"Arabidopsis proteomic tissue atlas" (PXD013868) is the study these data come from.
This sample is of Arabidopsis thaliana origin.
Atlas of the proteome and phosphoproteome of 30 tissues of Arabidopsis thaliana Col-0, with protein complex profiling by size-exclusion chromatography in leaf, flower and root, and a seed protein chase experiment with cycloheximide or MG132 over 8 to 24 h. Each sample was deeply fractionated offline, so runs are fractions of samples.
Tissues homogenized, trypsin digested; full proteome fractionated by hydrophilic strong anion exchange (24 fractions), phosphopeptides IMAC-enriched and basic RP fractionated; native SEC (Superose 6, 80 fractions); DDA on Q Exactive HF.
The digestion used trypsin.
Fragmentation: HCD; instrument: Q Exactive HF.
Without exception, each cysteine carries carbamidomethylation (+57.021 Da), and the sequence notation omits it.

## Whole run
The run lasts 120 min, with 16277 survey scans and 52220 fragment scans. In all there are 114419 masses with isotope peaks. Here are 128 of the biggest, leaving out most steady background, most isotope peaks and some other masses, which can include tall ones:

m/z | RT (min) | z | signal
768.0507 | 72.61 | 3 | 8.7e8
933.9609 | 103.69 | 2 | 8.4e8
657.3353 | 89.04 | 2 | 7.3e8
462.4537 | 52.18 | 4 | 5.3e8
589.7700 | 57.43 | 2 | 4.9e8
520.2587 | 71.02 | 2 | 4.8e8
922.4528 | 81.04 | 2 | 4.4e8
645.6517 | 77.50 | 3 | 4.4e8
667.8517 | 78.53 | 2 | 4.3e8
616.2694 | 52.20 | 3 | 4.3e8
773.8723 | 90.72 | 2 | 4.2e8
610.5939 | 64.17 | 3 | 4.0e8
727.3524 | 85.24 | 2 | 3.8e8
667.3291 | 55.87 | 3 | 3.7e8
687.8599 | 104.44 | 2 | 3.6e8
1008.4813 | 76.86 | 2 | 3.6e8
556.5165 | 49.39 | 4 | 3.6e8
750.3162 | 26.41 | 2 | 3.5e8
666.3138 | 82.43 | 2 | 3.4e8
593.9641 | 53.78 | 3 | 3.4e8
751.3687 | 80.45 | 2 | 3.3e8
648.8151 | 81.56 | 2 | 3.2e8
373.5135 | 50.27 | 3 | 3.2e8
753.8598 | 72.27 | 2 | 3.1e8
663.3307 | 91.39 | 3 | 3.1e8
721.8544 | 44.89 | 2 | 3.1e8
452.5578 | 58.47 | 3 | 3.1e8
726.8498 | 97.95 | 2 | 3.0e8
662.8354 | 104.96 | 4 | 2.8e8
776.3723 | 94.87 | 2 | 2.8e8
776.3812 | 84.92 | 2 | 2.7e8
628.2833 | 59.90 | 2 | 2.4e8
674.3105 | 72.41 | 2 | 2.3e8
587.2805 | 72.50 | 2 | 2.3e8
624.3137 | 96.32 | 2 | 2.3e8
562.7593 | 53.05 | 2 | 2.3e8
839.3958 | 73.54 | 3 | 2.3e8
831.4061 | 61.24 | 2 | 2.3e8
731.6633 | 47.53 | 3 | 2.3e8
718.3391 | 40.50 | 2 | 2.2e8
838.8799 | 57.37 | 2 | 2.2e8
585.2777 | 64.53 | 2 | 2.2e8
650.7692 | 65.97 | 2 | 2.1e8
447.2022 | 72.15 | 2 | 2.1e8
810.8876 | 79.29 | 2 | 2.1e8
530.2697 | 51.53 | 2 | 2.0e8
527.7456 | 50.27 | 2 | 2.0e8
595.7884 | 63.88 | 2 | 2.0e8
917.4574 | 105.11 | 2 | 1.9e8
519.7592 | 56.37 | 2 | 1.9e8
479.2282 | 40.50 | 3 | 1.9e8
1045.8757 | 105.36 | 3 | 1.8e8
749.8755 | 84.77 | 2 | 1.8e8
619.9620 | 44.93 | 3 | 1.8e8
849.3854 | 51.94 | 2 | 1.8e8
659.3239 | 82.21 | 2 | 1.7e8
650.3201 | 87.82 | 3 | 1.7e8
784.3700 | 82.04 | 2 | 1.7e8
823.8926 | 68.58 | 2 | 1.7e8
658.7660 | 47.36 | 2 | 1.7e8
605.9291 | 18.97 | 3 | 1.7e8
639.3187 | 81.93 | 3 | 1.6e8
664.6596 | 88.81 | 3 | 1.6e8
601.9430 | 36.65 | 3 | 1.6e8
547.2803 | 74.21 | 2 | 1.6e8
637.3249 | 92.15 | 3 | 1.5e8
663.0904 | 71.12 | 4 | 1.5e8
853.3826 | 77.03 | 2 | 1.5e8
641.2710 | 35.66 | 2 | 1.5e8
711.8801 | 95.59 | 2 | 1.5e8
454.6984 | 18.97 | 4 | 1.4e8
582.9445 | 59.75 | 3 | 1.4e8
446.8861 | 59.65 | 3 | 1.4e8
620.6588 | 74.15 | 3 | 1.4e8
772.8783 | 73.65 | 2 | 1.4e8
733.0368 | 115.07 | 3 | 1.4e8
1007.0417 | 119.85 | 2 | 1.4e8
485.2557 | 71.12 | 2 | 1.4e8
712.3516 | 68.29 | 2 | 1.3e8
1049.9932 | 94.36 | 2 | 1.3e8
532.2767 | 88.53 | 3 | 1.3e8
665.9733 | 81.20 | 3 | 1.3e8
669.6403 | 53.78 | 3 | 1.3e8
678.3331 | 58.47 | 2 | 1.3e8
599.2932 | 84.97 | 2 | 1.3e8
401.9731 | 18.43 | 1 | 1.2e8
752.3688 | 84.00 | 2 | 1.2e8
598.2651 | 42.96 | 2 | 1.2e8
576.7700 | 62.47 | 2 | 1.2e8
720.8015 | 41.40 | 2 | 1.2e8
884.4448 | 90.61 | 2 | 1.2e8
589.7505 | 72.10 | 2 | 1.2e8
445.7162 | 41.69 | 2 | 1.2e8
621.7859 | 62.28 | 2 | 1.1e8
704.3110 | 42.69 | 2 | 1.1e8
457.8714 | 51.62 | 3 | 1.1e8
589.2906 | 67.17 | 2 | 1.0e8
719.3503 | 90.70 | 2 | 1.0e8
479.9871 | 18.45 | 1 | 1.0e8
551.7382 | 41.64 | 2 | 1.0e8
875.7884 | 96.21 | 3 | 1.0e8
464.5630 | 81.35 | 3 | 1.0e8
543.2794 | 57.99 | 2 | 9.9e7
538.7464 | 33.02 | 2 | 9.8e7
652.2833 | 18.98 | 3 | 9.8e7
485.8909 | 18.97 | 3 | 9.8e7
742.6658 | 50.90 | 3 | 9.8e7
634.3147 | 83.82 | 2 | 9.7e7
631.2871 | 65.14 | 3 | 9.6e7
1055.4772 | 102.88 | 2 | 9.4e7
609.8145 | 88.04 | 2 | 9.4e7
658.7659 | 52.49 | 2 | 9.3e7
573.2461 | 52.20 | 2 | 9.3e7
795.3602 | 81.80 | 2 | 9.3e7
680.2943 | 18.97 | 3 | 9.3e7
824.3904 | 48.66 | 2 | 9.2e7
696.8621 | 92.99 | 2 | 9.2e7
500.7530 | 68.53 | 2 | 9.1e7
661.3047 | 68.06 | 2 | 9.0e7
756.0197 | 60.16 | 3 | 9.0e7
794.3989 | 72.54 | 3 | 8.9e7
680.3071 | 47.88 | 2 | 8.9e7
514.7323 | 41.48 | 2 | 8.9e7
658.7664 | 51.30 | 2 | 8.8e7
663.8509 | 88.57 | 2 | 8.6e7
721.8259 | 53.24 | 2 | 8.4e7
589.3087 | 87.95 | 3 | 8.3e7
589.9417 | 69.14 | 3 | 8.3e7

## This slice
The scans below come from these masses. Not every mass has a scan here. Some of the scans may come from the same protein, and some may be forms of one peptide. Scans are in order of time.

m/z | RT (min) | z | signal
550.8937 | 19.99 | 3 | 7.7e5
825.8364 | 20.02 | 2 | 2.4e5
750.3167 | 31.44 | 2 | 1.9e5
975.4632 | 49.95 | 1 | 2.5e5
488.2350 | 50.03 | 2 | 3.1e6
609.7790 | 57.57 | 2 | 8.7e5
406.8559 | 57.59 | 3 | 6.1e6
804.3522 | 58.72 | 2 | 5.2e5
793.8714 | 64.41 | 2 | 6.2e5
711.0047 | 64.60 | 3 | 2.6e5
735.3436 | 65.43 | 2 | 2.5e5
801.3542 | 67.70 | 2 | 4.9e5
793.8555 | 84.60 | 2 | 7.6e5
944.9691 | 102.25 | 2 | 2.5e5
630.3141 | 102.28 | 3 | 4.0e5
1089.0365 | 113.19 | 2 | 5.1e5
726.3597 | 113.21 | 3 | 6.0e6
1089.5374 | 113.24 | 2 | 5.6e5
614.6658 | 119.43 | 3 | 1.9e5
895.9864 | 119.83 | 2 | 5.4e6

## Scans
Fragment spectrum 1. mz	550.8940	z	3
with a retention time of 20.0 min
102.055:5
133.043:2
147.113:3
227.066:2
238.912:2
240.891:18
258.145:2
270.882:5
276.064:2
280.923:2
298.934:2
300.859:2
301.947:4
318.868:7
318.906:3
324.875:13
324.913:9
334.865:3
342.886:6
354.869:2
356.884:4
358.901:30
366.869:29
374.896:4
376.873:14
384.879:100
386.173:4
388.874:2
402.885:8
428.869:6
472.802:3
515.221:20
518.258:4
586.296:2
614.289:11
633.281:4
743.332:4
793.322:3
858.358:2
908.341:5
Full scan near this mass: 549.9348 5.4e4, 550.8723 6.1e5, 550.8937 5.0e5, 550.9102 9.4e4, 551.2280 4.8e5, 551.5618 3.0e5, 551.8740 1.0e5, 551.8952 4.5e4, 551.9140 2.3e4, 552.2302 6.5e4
Best hit: RNDEVEDCDDQQK [almost certain, 99%]
From: Protein Abitram (At1g75980, A0A178W5D9)
Peak annotations:
b4+	515.221
b5+	614.289
immonium E	102.055
y7+	908.341
y5+	633.281
b6+	743.332
y4+	518.258
y6+	793.322
y1+	147.113
b7+	858.358
a5+	586.296
y2-NH3+	258.145
immonium C(cam)	133.043

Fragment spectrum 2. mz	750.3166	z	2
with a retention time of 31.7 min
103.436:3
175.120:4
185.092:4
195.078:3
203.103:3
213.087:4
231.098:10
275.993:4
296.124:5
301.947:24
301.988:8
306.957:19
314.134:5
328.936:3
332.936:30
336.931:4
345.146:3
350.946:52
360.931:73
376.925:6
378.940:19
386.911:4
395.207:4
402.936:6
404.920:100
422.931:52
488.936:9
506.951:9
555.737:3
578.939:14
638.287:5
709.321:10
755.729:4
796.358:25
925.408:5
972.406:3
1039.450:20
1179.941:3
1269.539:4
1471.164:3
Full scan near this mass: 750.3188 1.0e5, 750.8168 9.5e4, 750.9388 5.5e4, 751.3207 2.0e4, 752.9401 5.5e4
Best hit: ETTENESANEGYR [almost certain, 99%]
From: Photosystem II protein D1 (psbA, P83755)
Peak annotations:
y7+	796.358
y9+	1039.450
y6+	709.321
b2+	231.098
y8+	925.408
y5+	638.287
b3-H2O+	314.134
b2-H2O+	213.087
y3+	395.207
y1+	175.120
y11+	1269.539
a2+	203.103

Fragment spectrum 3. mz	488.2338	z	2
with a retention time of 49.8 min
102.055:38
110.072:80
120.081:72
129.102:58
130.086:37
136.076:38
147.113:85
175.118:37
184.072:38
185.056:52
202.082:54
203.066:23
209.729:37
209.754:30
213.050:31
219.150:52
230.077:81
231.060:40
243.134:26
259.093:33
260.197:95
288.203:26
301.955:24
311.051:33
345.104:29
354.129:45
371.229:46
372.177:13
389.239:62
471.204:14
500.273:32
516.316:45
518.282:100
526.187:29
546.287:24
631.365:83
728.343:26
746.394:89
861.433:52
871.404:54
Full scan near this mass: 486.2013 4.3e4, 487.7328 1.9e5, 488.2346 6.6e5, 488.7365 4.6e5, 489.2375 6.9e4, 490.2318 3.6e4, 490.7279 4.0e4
Best hit: NDDLEELK [highly likely, 90%] or NDDIEELK [less likely, 10%]
From: Protein kinase domain-containing protein (At1g16270, A0A5S9UQU0)
Peak annotations (top candidate):
y4+	518.282
y2+	260.197
y6+	746.394
y1+	147.113
y5+	631.365
b2+	230.077
y3+	389.239
y1-H2O+	129.102
a2+	202.082
y3-H2O+	371.229
internal-DD	231.060
immonium E	102.055
y1-NH3+	130.086
internal-EE	259.093
y4-H2O+	500.273
b2-NH3+	213.050
b3+	345.104
internal-LE	243.134
internal-DD-CO	203.066
internal-LEE	372.177

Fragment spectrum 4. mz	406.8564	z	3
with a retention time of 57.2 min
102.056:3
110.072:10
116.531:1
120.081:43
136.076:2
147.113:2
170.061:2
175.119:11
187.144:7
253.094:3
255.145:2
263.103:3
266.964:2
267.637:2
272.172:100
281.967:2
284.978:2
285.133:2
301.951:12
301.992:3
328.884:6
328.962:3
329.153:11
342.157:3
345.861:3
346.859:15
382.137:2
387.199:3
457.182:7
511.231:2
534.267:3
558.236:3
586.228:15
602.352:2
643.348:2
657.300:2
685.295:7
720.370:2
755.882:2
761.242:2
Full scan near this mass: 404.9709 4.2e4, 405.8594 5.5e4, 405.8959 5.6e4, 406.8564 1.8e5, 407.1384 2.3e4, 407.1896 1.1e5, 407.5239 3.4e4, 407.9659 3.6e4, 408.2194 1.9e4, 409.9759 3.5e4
Best hit: GFHDEVFDPR [almost certain, 99%]
From: Phosphoinositide phospholipase C 6 (PLC6, Q8GV43)
Peak annotations:
y2+	272.172
immonium F	120.081
b5+	586.228
y1+	175.119
immonium H	110.072
b4+	457.182
b6+	685.295
immonium E	102.056
y3+	387.199
b3+	342.157
internal-FD	263.103
y4+	534.267
internal-HD	253.094
internal-FH	285.133
internal-HDE	382.137
a6+	657.300
y2-NH3+	255.145
y4++	267.637

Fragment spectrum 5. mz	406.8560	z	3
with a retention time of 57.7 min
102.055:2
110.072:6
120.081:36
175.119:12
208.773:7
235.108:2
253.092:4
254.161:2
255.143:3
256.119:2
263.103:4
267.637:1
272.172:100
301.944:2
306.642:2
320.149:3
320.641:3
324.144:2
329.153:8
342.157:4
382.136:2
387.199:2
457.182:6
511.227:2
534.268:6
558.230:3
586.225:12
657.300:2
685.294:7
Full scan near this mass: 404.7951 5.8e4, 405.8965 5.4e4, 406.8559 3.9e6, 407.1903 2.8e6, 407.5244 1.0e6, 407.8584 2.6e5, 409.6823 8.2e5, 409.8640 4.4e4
The same precursor as scan 4. Recurring here: scan 4's b4+, b5+, b6+, y1+, y2+, y3+, y4+ and y4++.
Best hit: GFHDEVFDPR [almost certain, 99%]
From: Phosphoinositide phospholipase C 6 (PLC6, Q8GV43)
Peak annotations:
y2+	272.172
immonium F	120.081
b5+	586.225
y1+	175.119
b6+	685.294
b4+	457.182
immonium H	110.072
y4+	534.268
internal-HD	253.092
internal-FD	263.103
b3+	342.157
y2-NH3+	255.143
a5+	558.230
b3-H2O+	324.144
internal-HDE	382.136
internal-FD-CO	235.108
y3+	387.199
a6+	657.300
y2-H2O+	254.161
immonium E	102.055
y4++	267.637

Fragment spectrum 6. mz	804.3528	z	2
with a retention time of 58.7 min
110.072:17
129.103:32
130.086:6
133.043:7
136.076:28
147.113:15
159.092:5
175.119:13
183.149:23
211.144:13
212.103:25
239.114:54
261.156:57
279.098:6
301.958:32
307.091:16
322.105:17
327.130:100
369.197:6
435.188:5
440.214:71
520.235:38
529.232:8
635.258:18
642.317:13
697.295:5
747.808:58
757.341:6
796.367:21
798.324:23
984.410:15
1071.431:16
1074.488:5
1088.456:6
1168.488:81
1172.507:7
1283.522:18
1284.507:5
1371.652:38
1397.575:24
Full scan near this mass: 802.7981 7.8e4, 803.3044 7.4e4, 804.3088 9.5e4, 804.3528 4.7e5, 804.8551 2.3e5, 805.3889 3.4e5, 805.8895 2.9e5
Best hit: IPNDPSWYDSGDNK [almost certain, 99%]
From: Protein kinase domain-containing protein (At5g44290, A0A384LHS9)
Peak annotations:
internal-PND	327.130
y10+	1168.488
b4+	440.214
y13++	747.808
y2+	261.156
y5+	520.235
y1-H2O+	129.103
immonium Y	136.076
internal-PN	212.103
y12+	1397.575
a2+	183.149
y7+	798.324
y11+	1283.522
y6+	635.258
y9+	1071.431
y1+	147.113
y8+	984.410
b2+	211.144
y1-NH3+	130.086
b9+	1088.456
internal-YD	279.098
internal-PNDPSW	697.295
immonium W	159.092

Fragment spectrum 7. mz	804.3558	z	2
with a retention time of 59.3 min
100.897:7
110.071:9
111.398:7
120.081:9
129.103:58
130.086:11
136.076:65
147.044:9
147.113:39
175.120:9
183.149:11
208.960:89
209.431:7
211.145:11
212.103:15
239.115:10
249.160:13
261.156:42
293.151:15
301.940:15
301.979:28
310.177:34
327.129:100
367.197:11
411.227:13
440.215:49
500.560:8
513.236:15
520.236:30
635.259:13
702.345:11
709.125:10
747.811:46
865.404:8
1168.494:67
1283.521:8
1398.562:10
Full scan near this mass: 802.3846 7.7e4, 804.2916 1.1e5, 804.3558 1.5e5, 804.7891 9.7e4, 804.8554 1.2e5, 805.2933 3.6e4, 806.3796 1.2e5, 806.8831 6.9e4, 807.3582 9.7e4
The same precursor as scan 6. Shared peaks include scan 6's b4+, y1+, y2+, y5+, y6+, y10+, y11+ and y13++.
Best hit: IPNDPSWYDSGDNK [almost certain, 99%]
From: Protein kinase domain-containing protein (At5g44290, A0A384LHS9)
Peak annotations:
internal-PND	327.129
y10+	1168.494
immonium Y	136.076
y1-H2O+	129.103
b4+	440.215
y13++	747.811
y2+	261.156
y1+	147.113
y5+	520.236
internal-PN	212.103
y6+	635.259
y1-NH3+	130.086
b2+	211.145
a2+	183.149
y11+	1283.521

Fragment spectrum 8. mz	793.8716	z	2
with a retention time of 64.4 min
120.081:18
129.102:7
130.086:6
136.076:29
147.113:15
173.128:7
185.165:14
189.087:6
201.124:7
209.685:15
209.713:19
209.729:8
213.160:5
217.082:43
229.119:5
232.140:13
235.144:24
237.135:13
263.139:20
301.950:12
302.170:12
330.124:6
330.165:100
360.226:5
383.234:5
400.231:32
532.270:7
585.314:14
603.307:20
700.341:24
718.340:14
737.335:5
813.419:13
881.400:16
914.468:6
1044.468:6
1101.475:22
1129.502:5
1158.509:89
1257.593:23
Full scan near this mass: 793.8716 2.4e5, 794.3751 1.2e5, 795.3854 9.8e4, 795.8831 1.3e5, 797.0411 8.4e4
Best hit: TDLVGGYYDAGDNVK [almost certain, 99%]
From: Endoglucanase 23 (At4g39000, Q8GY58)
Peak annotations:
b3+	330.165
y11+	1158.509
b2+	217.082
immonium Y	136.076
y12+	1257.593
y10+	1101.475
y6+	603.307
y8+	881.400
y1+	147.113
internal-LV-CO	185.165
y7+	718.340
a3+	302.170
internal-DL-CO	201.124
y5+	532.270
y1-H2O+	129.102
y9+	1044.468
y1-NH3+	130.086
a2+	189.087
y3+	360.226
internal-DL	229.119
internal-LV	213.160

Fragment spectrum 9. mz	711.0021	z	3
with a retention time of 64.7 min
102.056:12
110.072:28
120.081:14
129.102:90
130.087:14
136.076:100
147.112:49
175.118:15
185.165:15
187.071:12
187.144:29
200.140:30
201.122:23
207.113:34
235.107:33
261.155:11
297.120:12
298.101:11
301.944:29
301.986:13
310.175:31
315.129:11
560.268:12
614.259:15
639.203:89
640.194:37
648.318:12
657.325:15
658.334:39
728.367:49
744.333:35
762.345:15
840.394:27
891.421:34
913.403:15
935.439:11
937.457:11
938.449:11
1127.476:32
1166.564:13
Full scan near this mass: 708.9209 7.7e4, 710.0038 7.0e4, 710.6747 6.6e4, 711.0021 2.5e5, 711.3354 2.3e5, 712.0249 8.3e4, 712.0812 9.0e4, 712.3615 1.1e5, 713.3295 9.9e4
Best hit: AKPEEDENVDLYATM[Oxidation]VYK [almost certain, 99%]
From: Serine/threonine-protein kinase 1 (SIK1, O24527)
Peak annotations:
immonium Y	136.076
y1-H2O+	129.102
y1+	147.112
y6+	728.367
y7+	891.421
b10+	1127.476
y2+	310.175
b2+	200.140
b8+	913.403
y5+	657.325
y1-NH3+	130.087
immonium E	102.056
y9++	560.268

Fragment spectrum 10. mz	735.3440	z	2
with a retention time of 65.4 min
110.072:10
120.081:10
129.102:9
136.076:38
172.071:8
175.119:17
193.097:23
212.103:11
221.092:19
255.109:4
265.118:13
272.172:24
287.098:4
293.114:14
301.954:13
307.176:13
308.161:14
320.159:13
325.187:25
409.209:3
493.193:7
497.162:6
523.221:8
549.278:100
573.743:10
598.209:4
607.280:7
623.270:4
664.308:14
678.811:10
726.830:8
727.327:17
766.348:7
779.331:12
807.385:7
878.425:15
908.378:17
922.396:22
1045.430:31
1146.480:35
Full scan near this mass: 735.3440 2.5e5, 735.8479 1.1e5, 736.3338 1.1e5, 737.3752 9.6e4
Best hit: YEEAVAALAEM[Oxidation]EK [highly likely, 90%]
From: Rab-GAP TBC domain-containing protein (AXX17_At3g49570, A0A178V6P5)
Peak annotations:
immonium Y	136.076
y8+	878.425
b2+	293.114
a2+	265.118
y1-H2O+	129.102
prec-NH3++	726.830
y7+	807.385
b4+	493.193
y5+	623.270

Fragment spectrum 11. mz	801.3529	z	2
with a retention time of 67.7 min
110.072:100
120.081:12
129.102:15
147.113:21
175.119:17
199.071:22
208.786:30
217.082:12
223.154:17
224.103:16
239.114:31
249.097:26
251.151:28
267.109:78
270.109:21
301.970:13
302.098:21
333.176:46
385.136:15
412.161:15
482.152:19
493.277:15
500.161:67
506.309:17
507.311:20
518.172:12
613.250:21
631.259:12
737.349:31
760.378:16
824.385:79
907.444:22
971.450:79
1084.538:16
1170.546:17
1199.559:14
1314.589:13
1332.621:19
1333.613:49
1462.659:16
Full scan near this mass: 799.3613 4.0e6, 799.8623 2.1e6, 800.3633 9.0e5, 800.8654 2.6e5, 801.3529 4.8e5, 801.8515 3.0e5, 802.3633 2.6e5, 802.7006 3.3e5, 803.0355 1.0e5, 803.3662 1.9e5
Best hit: ESADDLFSGM[Oxidation]TVGEK [almost certain, 99%]
From: Protein MODIFIED TRANSPORT TO THE VACUOLE 1 (MTV1, Q9C5H4)
Peak annotations:
y9+	971.450
y8+	824.385
b5-H2O+	500.161
y3+	333.176
y7+	737.349
b2-H2O+	199.071
internal-ADD	302.098
b3-H2O+	270.109
b6-H2O+	613.250
y1+	147.113
y10+	1084.538
b4-H2O+	385.136
y1-H2O+	129.102
y11+	1199.559
y12+	1314.589
immonium F	120.081
b2+	217.082
b5+	518.172
b6+	631.259

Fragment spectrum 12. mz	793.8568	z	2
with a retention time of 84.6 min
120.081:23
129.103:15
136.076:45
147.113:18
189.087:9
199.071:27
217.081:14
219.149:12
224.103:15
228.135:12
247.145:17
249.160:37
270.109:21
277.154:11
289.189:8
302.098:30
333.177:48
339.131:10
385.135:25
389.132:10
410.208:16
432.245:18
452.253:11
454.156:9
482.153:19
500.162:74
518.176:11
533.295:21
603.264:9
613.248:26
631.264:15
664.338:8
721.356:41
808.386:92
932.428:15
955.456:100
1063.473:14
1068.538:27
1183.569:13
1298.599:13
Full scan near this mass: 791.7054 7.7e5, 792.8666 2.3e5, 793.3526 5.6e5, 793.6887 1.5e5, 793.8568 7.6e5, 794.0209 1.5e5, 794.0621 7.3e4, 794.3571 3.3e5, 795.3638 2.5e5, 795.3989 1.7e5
Best hit: ESADDLFSGMTVGEK with an M+1 precursor [almost certain, 99%]
From: Protein MODIFIED TRANSPORT TO THE VACUOLE 1 (MTV1, Q9C5H4)
Peak annotations:
y9+	955.456
y8+	808.386
b5-H2O+	500.162
y3+	333.177
y7+	721.356
internal-ADD	302.098
b2-H2O+	199.071
y10+	1068.538
b6-H2O+	613.248
b4-H2O+	385.135
immonium F	120.081
b3-H2O+	270.109
y5+	533.295
y1+	147.113
y4+	432.245
b6+	631.264
y1-H2O+	129.103
b2+	217.081
y12+	1298.599
y11+	1183.569
b5+	518.176
internal-SADD	389.132
a2+	189.087
a6+	603.264
y6+	664.338

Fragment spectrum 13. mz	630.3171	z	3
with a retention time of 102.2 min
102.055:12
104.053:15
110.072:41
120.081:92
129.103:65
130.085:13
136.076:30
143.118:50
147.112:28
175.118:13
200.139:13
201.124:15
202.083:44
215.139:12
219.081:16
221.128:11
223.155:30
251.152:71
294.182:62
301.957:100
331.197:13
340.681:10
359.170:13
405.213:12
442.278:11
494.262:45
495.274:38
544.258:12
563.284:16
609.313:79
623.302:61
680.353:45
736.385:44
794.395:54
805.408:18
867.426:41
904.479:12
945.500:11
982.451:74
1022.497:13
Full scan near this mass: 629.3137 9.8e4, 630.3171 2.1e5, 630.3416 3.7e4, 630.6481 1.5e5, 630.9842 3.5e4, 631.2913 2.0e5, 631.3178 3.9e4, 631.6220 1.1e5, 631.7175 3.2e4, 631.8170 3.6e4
Best hit: HLPFNANIDMLEAEFK [almost certain, 99%]
From: RNA-binding protein-like (Q9FJK5)
Peak annotations:
immonium F	120.081
b5+	609.313
y8+	982.451
b2+	251.152
y1-H2O+	129.103
y2+	294.182
y5+	623.302
b7+	794.395
y4+	494.262
b6+	680.353
y6+	736.385
y7+	867.426
immonium H	110.072
b4+	495.274
a2+	223.155
y1+	147.112
immonium M	104.053
y1-NH3+	130.085
internal-PFN	359.170
b9+	1022.497
y3-H2O+	405.213
immonium E	102.055
b6++	340.681

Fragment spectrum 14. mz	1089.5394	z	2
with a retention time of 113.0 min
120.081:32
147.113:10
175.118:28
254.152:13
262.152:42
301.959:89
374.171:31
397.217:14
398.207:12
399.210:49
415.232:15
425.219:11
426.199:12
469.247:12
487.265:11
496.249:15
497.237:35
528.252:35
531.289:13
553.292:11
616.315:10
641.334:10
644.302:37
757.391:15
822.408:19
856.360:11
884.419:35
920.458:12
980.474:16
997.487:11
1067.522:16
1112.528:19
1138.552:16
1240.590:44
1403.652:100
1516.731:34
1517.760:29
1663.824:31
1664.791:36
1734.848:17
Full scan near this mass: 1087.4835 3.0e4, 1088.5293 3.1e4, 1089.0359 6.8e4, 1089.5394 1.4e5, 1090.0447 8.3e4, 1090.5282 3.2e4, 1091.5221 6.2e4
Best hit: AGNSLAFLYQDINELEHSR with an M+1 precursor [almost certain, 98%]
From: ceramide glucosyltransferase (AT9943_LOCUS7168, A0A7G2EAA4)
Peak annotations:
y11+	1403.652
y3+	399.210
y10+	1240.590
y2+	262.152
b7-NH3+	644.302
y4+	528.252
b6-NH3+	497.237
y7+	884.419
y12+	1516.731
immonium F	120.081
y1+	175.118
y9+	1112.528
y14+	1734.848
y8-NH3+	980.474
b8-NH3+	757.391
b6-H2O+	496.249
b5-NH3+	426.199
b9-NH3+	920.458
y5+	641.334

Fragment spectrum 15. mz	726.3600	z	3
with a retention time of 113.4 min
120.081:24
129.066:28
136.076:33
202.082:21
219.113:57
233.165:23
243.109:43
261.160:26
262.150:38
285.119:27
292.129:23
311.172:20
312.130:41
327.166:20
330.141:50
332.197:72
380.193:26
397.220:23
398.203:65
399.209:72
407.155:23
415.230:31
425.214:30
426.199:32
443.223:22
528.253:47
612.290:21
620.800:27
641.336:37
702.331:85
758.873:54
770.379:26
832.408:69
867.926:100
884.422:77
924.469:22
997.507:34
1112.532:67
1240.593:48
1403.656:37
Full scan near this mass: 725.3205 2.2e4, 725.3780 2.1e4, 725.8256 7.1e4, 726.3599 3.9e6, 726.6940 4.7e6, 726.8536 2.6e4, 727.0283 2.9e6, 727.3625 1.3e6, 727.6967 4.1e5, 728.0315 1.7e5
Best hit: AGNSLAFLYQDINELEHSR [almost certain, 99%]
From: ceramide glucosyltransferase (AT9943_LOCUS7168, A0A7G2EAA4)
Peak annotations:
y14++	867.926
y11++	702.331
y7+	884.422
y3+	399.209
internal-LAF	332.197
y13++	832.408
y9+	1112.532
internal-AF	219.113
y12++	758.873
b4+	330.141
y10+	1240.593
y4+	528.253
b3+	243.109
b4-H2O+	312.130
y2+	262.150
y11+	1403.656
y5+	641.336
y8+	997.507
immonium Y	136.076
b5-NH3+	426.199
a5+	415.230
b5-H2O+	425.214
b2+	129.066
y10++	620.800
internal-LEH	380.193
internal-FL	261.160
y6+	770.379
immonium F	120.081
internal-YQD	407.155
internal-FL-CO	233.165
internal-YQ	292.129
y15++	924.469
b5+	443.223
y10-NH3++	612.290
internal-NS	202.082

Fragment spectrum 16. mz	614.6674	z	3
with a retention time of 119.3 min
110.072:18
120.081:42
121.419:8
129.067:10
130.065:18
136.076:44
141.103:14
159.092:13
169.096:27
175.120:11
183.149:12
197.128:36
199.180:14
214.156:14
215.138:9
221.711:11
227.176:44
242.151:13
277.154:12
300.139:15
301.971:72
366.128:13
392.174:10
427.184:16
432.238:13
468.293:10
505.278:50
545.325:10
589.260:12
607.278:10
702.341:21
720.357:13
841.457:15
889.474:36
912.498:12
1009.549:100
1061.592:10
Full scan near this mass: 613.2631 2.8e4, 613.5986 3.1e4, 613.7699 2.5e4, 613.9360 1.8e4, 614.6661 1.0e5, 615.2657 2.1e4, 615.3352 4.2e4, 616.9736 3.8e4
Best hit: QLSDYIIPAMLEALHK [highly likely, 90%]
From: Emb2734 (AXX17_At5g19740, A0A178UQ41)
Peak annotations:
y9+	1009.549
y9++	505.278
internal-II	227.176
immonium Y	136.076
internal-PA	169.096
b6-H2O+	702.341
immonium H	110.072
b4-NH3+	427.184
y7+	841.457
internal-PAM	300.139
internal-II-CO	199.180
internal-PA-CO	141.103
a2+	214.156
internal-SDY	366.128
b2+	242.151
b6+	720.357
b5-H2O+	589.260
internal-YI	277.154
y8+	912.498
b5+	607.278
y4+	468.293

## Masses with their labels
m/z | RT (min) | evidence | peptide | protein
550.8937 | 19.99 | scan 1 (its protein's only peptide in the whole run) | RNDEVEDCDDQQK | Protein Abitram (A0A178W5D9) (rests on one peptide)
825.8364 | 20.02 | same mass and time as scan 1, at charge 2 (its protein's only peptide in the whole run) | RNDEVEDCDDQQK | Protein Abitram (A0A178W5D9) (rests on one peptide)
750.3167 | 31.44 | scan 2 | ETTENESANEGYR | psbA
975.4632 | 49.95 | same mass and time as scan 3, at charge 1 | NDDLEELK | Protein kinase domain-containing protein (A0A5S9UQU0)
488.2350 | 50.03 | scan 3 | NDDLEELK | Protein kinase domain-containing protein (A0A5S9UQU0)
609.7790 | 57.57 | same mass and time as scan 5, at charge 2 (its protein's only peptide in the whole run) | GFHDEVFDPR | PLC6 (rests on one peptide)
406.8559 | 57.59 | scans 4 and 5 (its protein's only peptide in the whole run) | GFHDEVFDPR | PLC6 (rests on one peptide)
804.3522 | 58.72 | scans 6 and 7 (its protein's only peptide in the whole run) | IPNDPSWYDSGDNK | Protein kinase domain-containing protein (A0A384LHS9) (rests on one peptide)
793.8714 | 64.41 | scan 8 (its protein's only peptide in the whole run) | TDLVGGYYDAGDNVK | At4g39000 (rests on one peptide)
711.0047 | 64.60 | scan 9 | AKPEEDENVDLYATM[Oxidation]VYK | SIK1
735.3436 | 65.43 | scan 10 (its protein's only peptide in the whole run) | YEEAVAALAEM[Oxidation]EK | Rab-GAP TBC domain-containing protein (A0A178V6P5) (rests on one peptide)
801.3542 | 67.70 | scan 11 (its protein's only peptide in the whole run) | ESADDLFSGM[Oxidation]TVGEK | MTV1 (rests on one peptide)
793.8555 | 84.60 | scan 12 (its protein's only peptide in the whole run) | ESADDLFSGMTVGEK with an M+1 precursor | MTV1 (rests on one peptide)
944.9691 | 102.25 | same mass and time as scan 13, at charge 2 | HLPFNANIDMLEAEFK | RNA-binding protein-like (Q9FJK5)
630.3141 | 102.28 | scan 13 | HLPFNANIDMLEAEFK | RNA-binding protein-like (Q9FJK5)
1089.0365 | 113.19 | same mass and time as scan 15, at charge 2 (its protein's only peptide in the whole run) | AGNSLAFLYQDINELEHSR | ceramide glucosyltransferase (A0A7G2EAA4) (rests on one peptide)
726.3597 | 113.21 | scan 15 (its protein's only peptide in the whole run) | AGNSLAFLYQDINELEHSR | ceramide glucosyltransferase (A0A7G2EAA4) (rests on one peptide)
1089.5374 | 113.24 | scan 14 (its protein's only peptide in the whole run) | AGNSLAFLYQDINELEHSR with an M+1 precursor | ceramide glucosyltransferase (A0A7G2EAA4) (rests on one peptide)
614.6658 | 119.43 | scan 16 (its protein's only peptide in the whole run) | QLSDYIIPAMLEALHK | Emb2734 (A0A178UQ41) (rests on one peptide)
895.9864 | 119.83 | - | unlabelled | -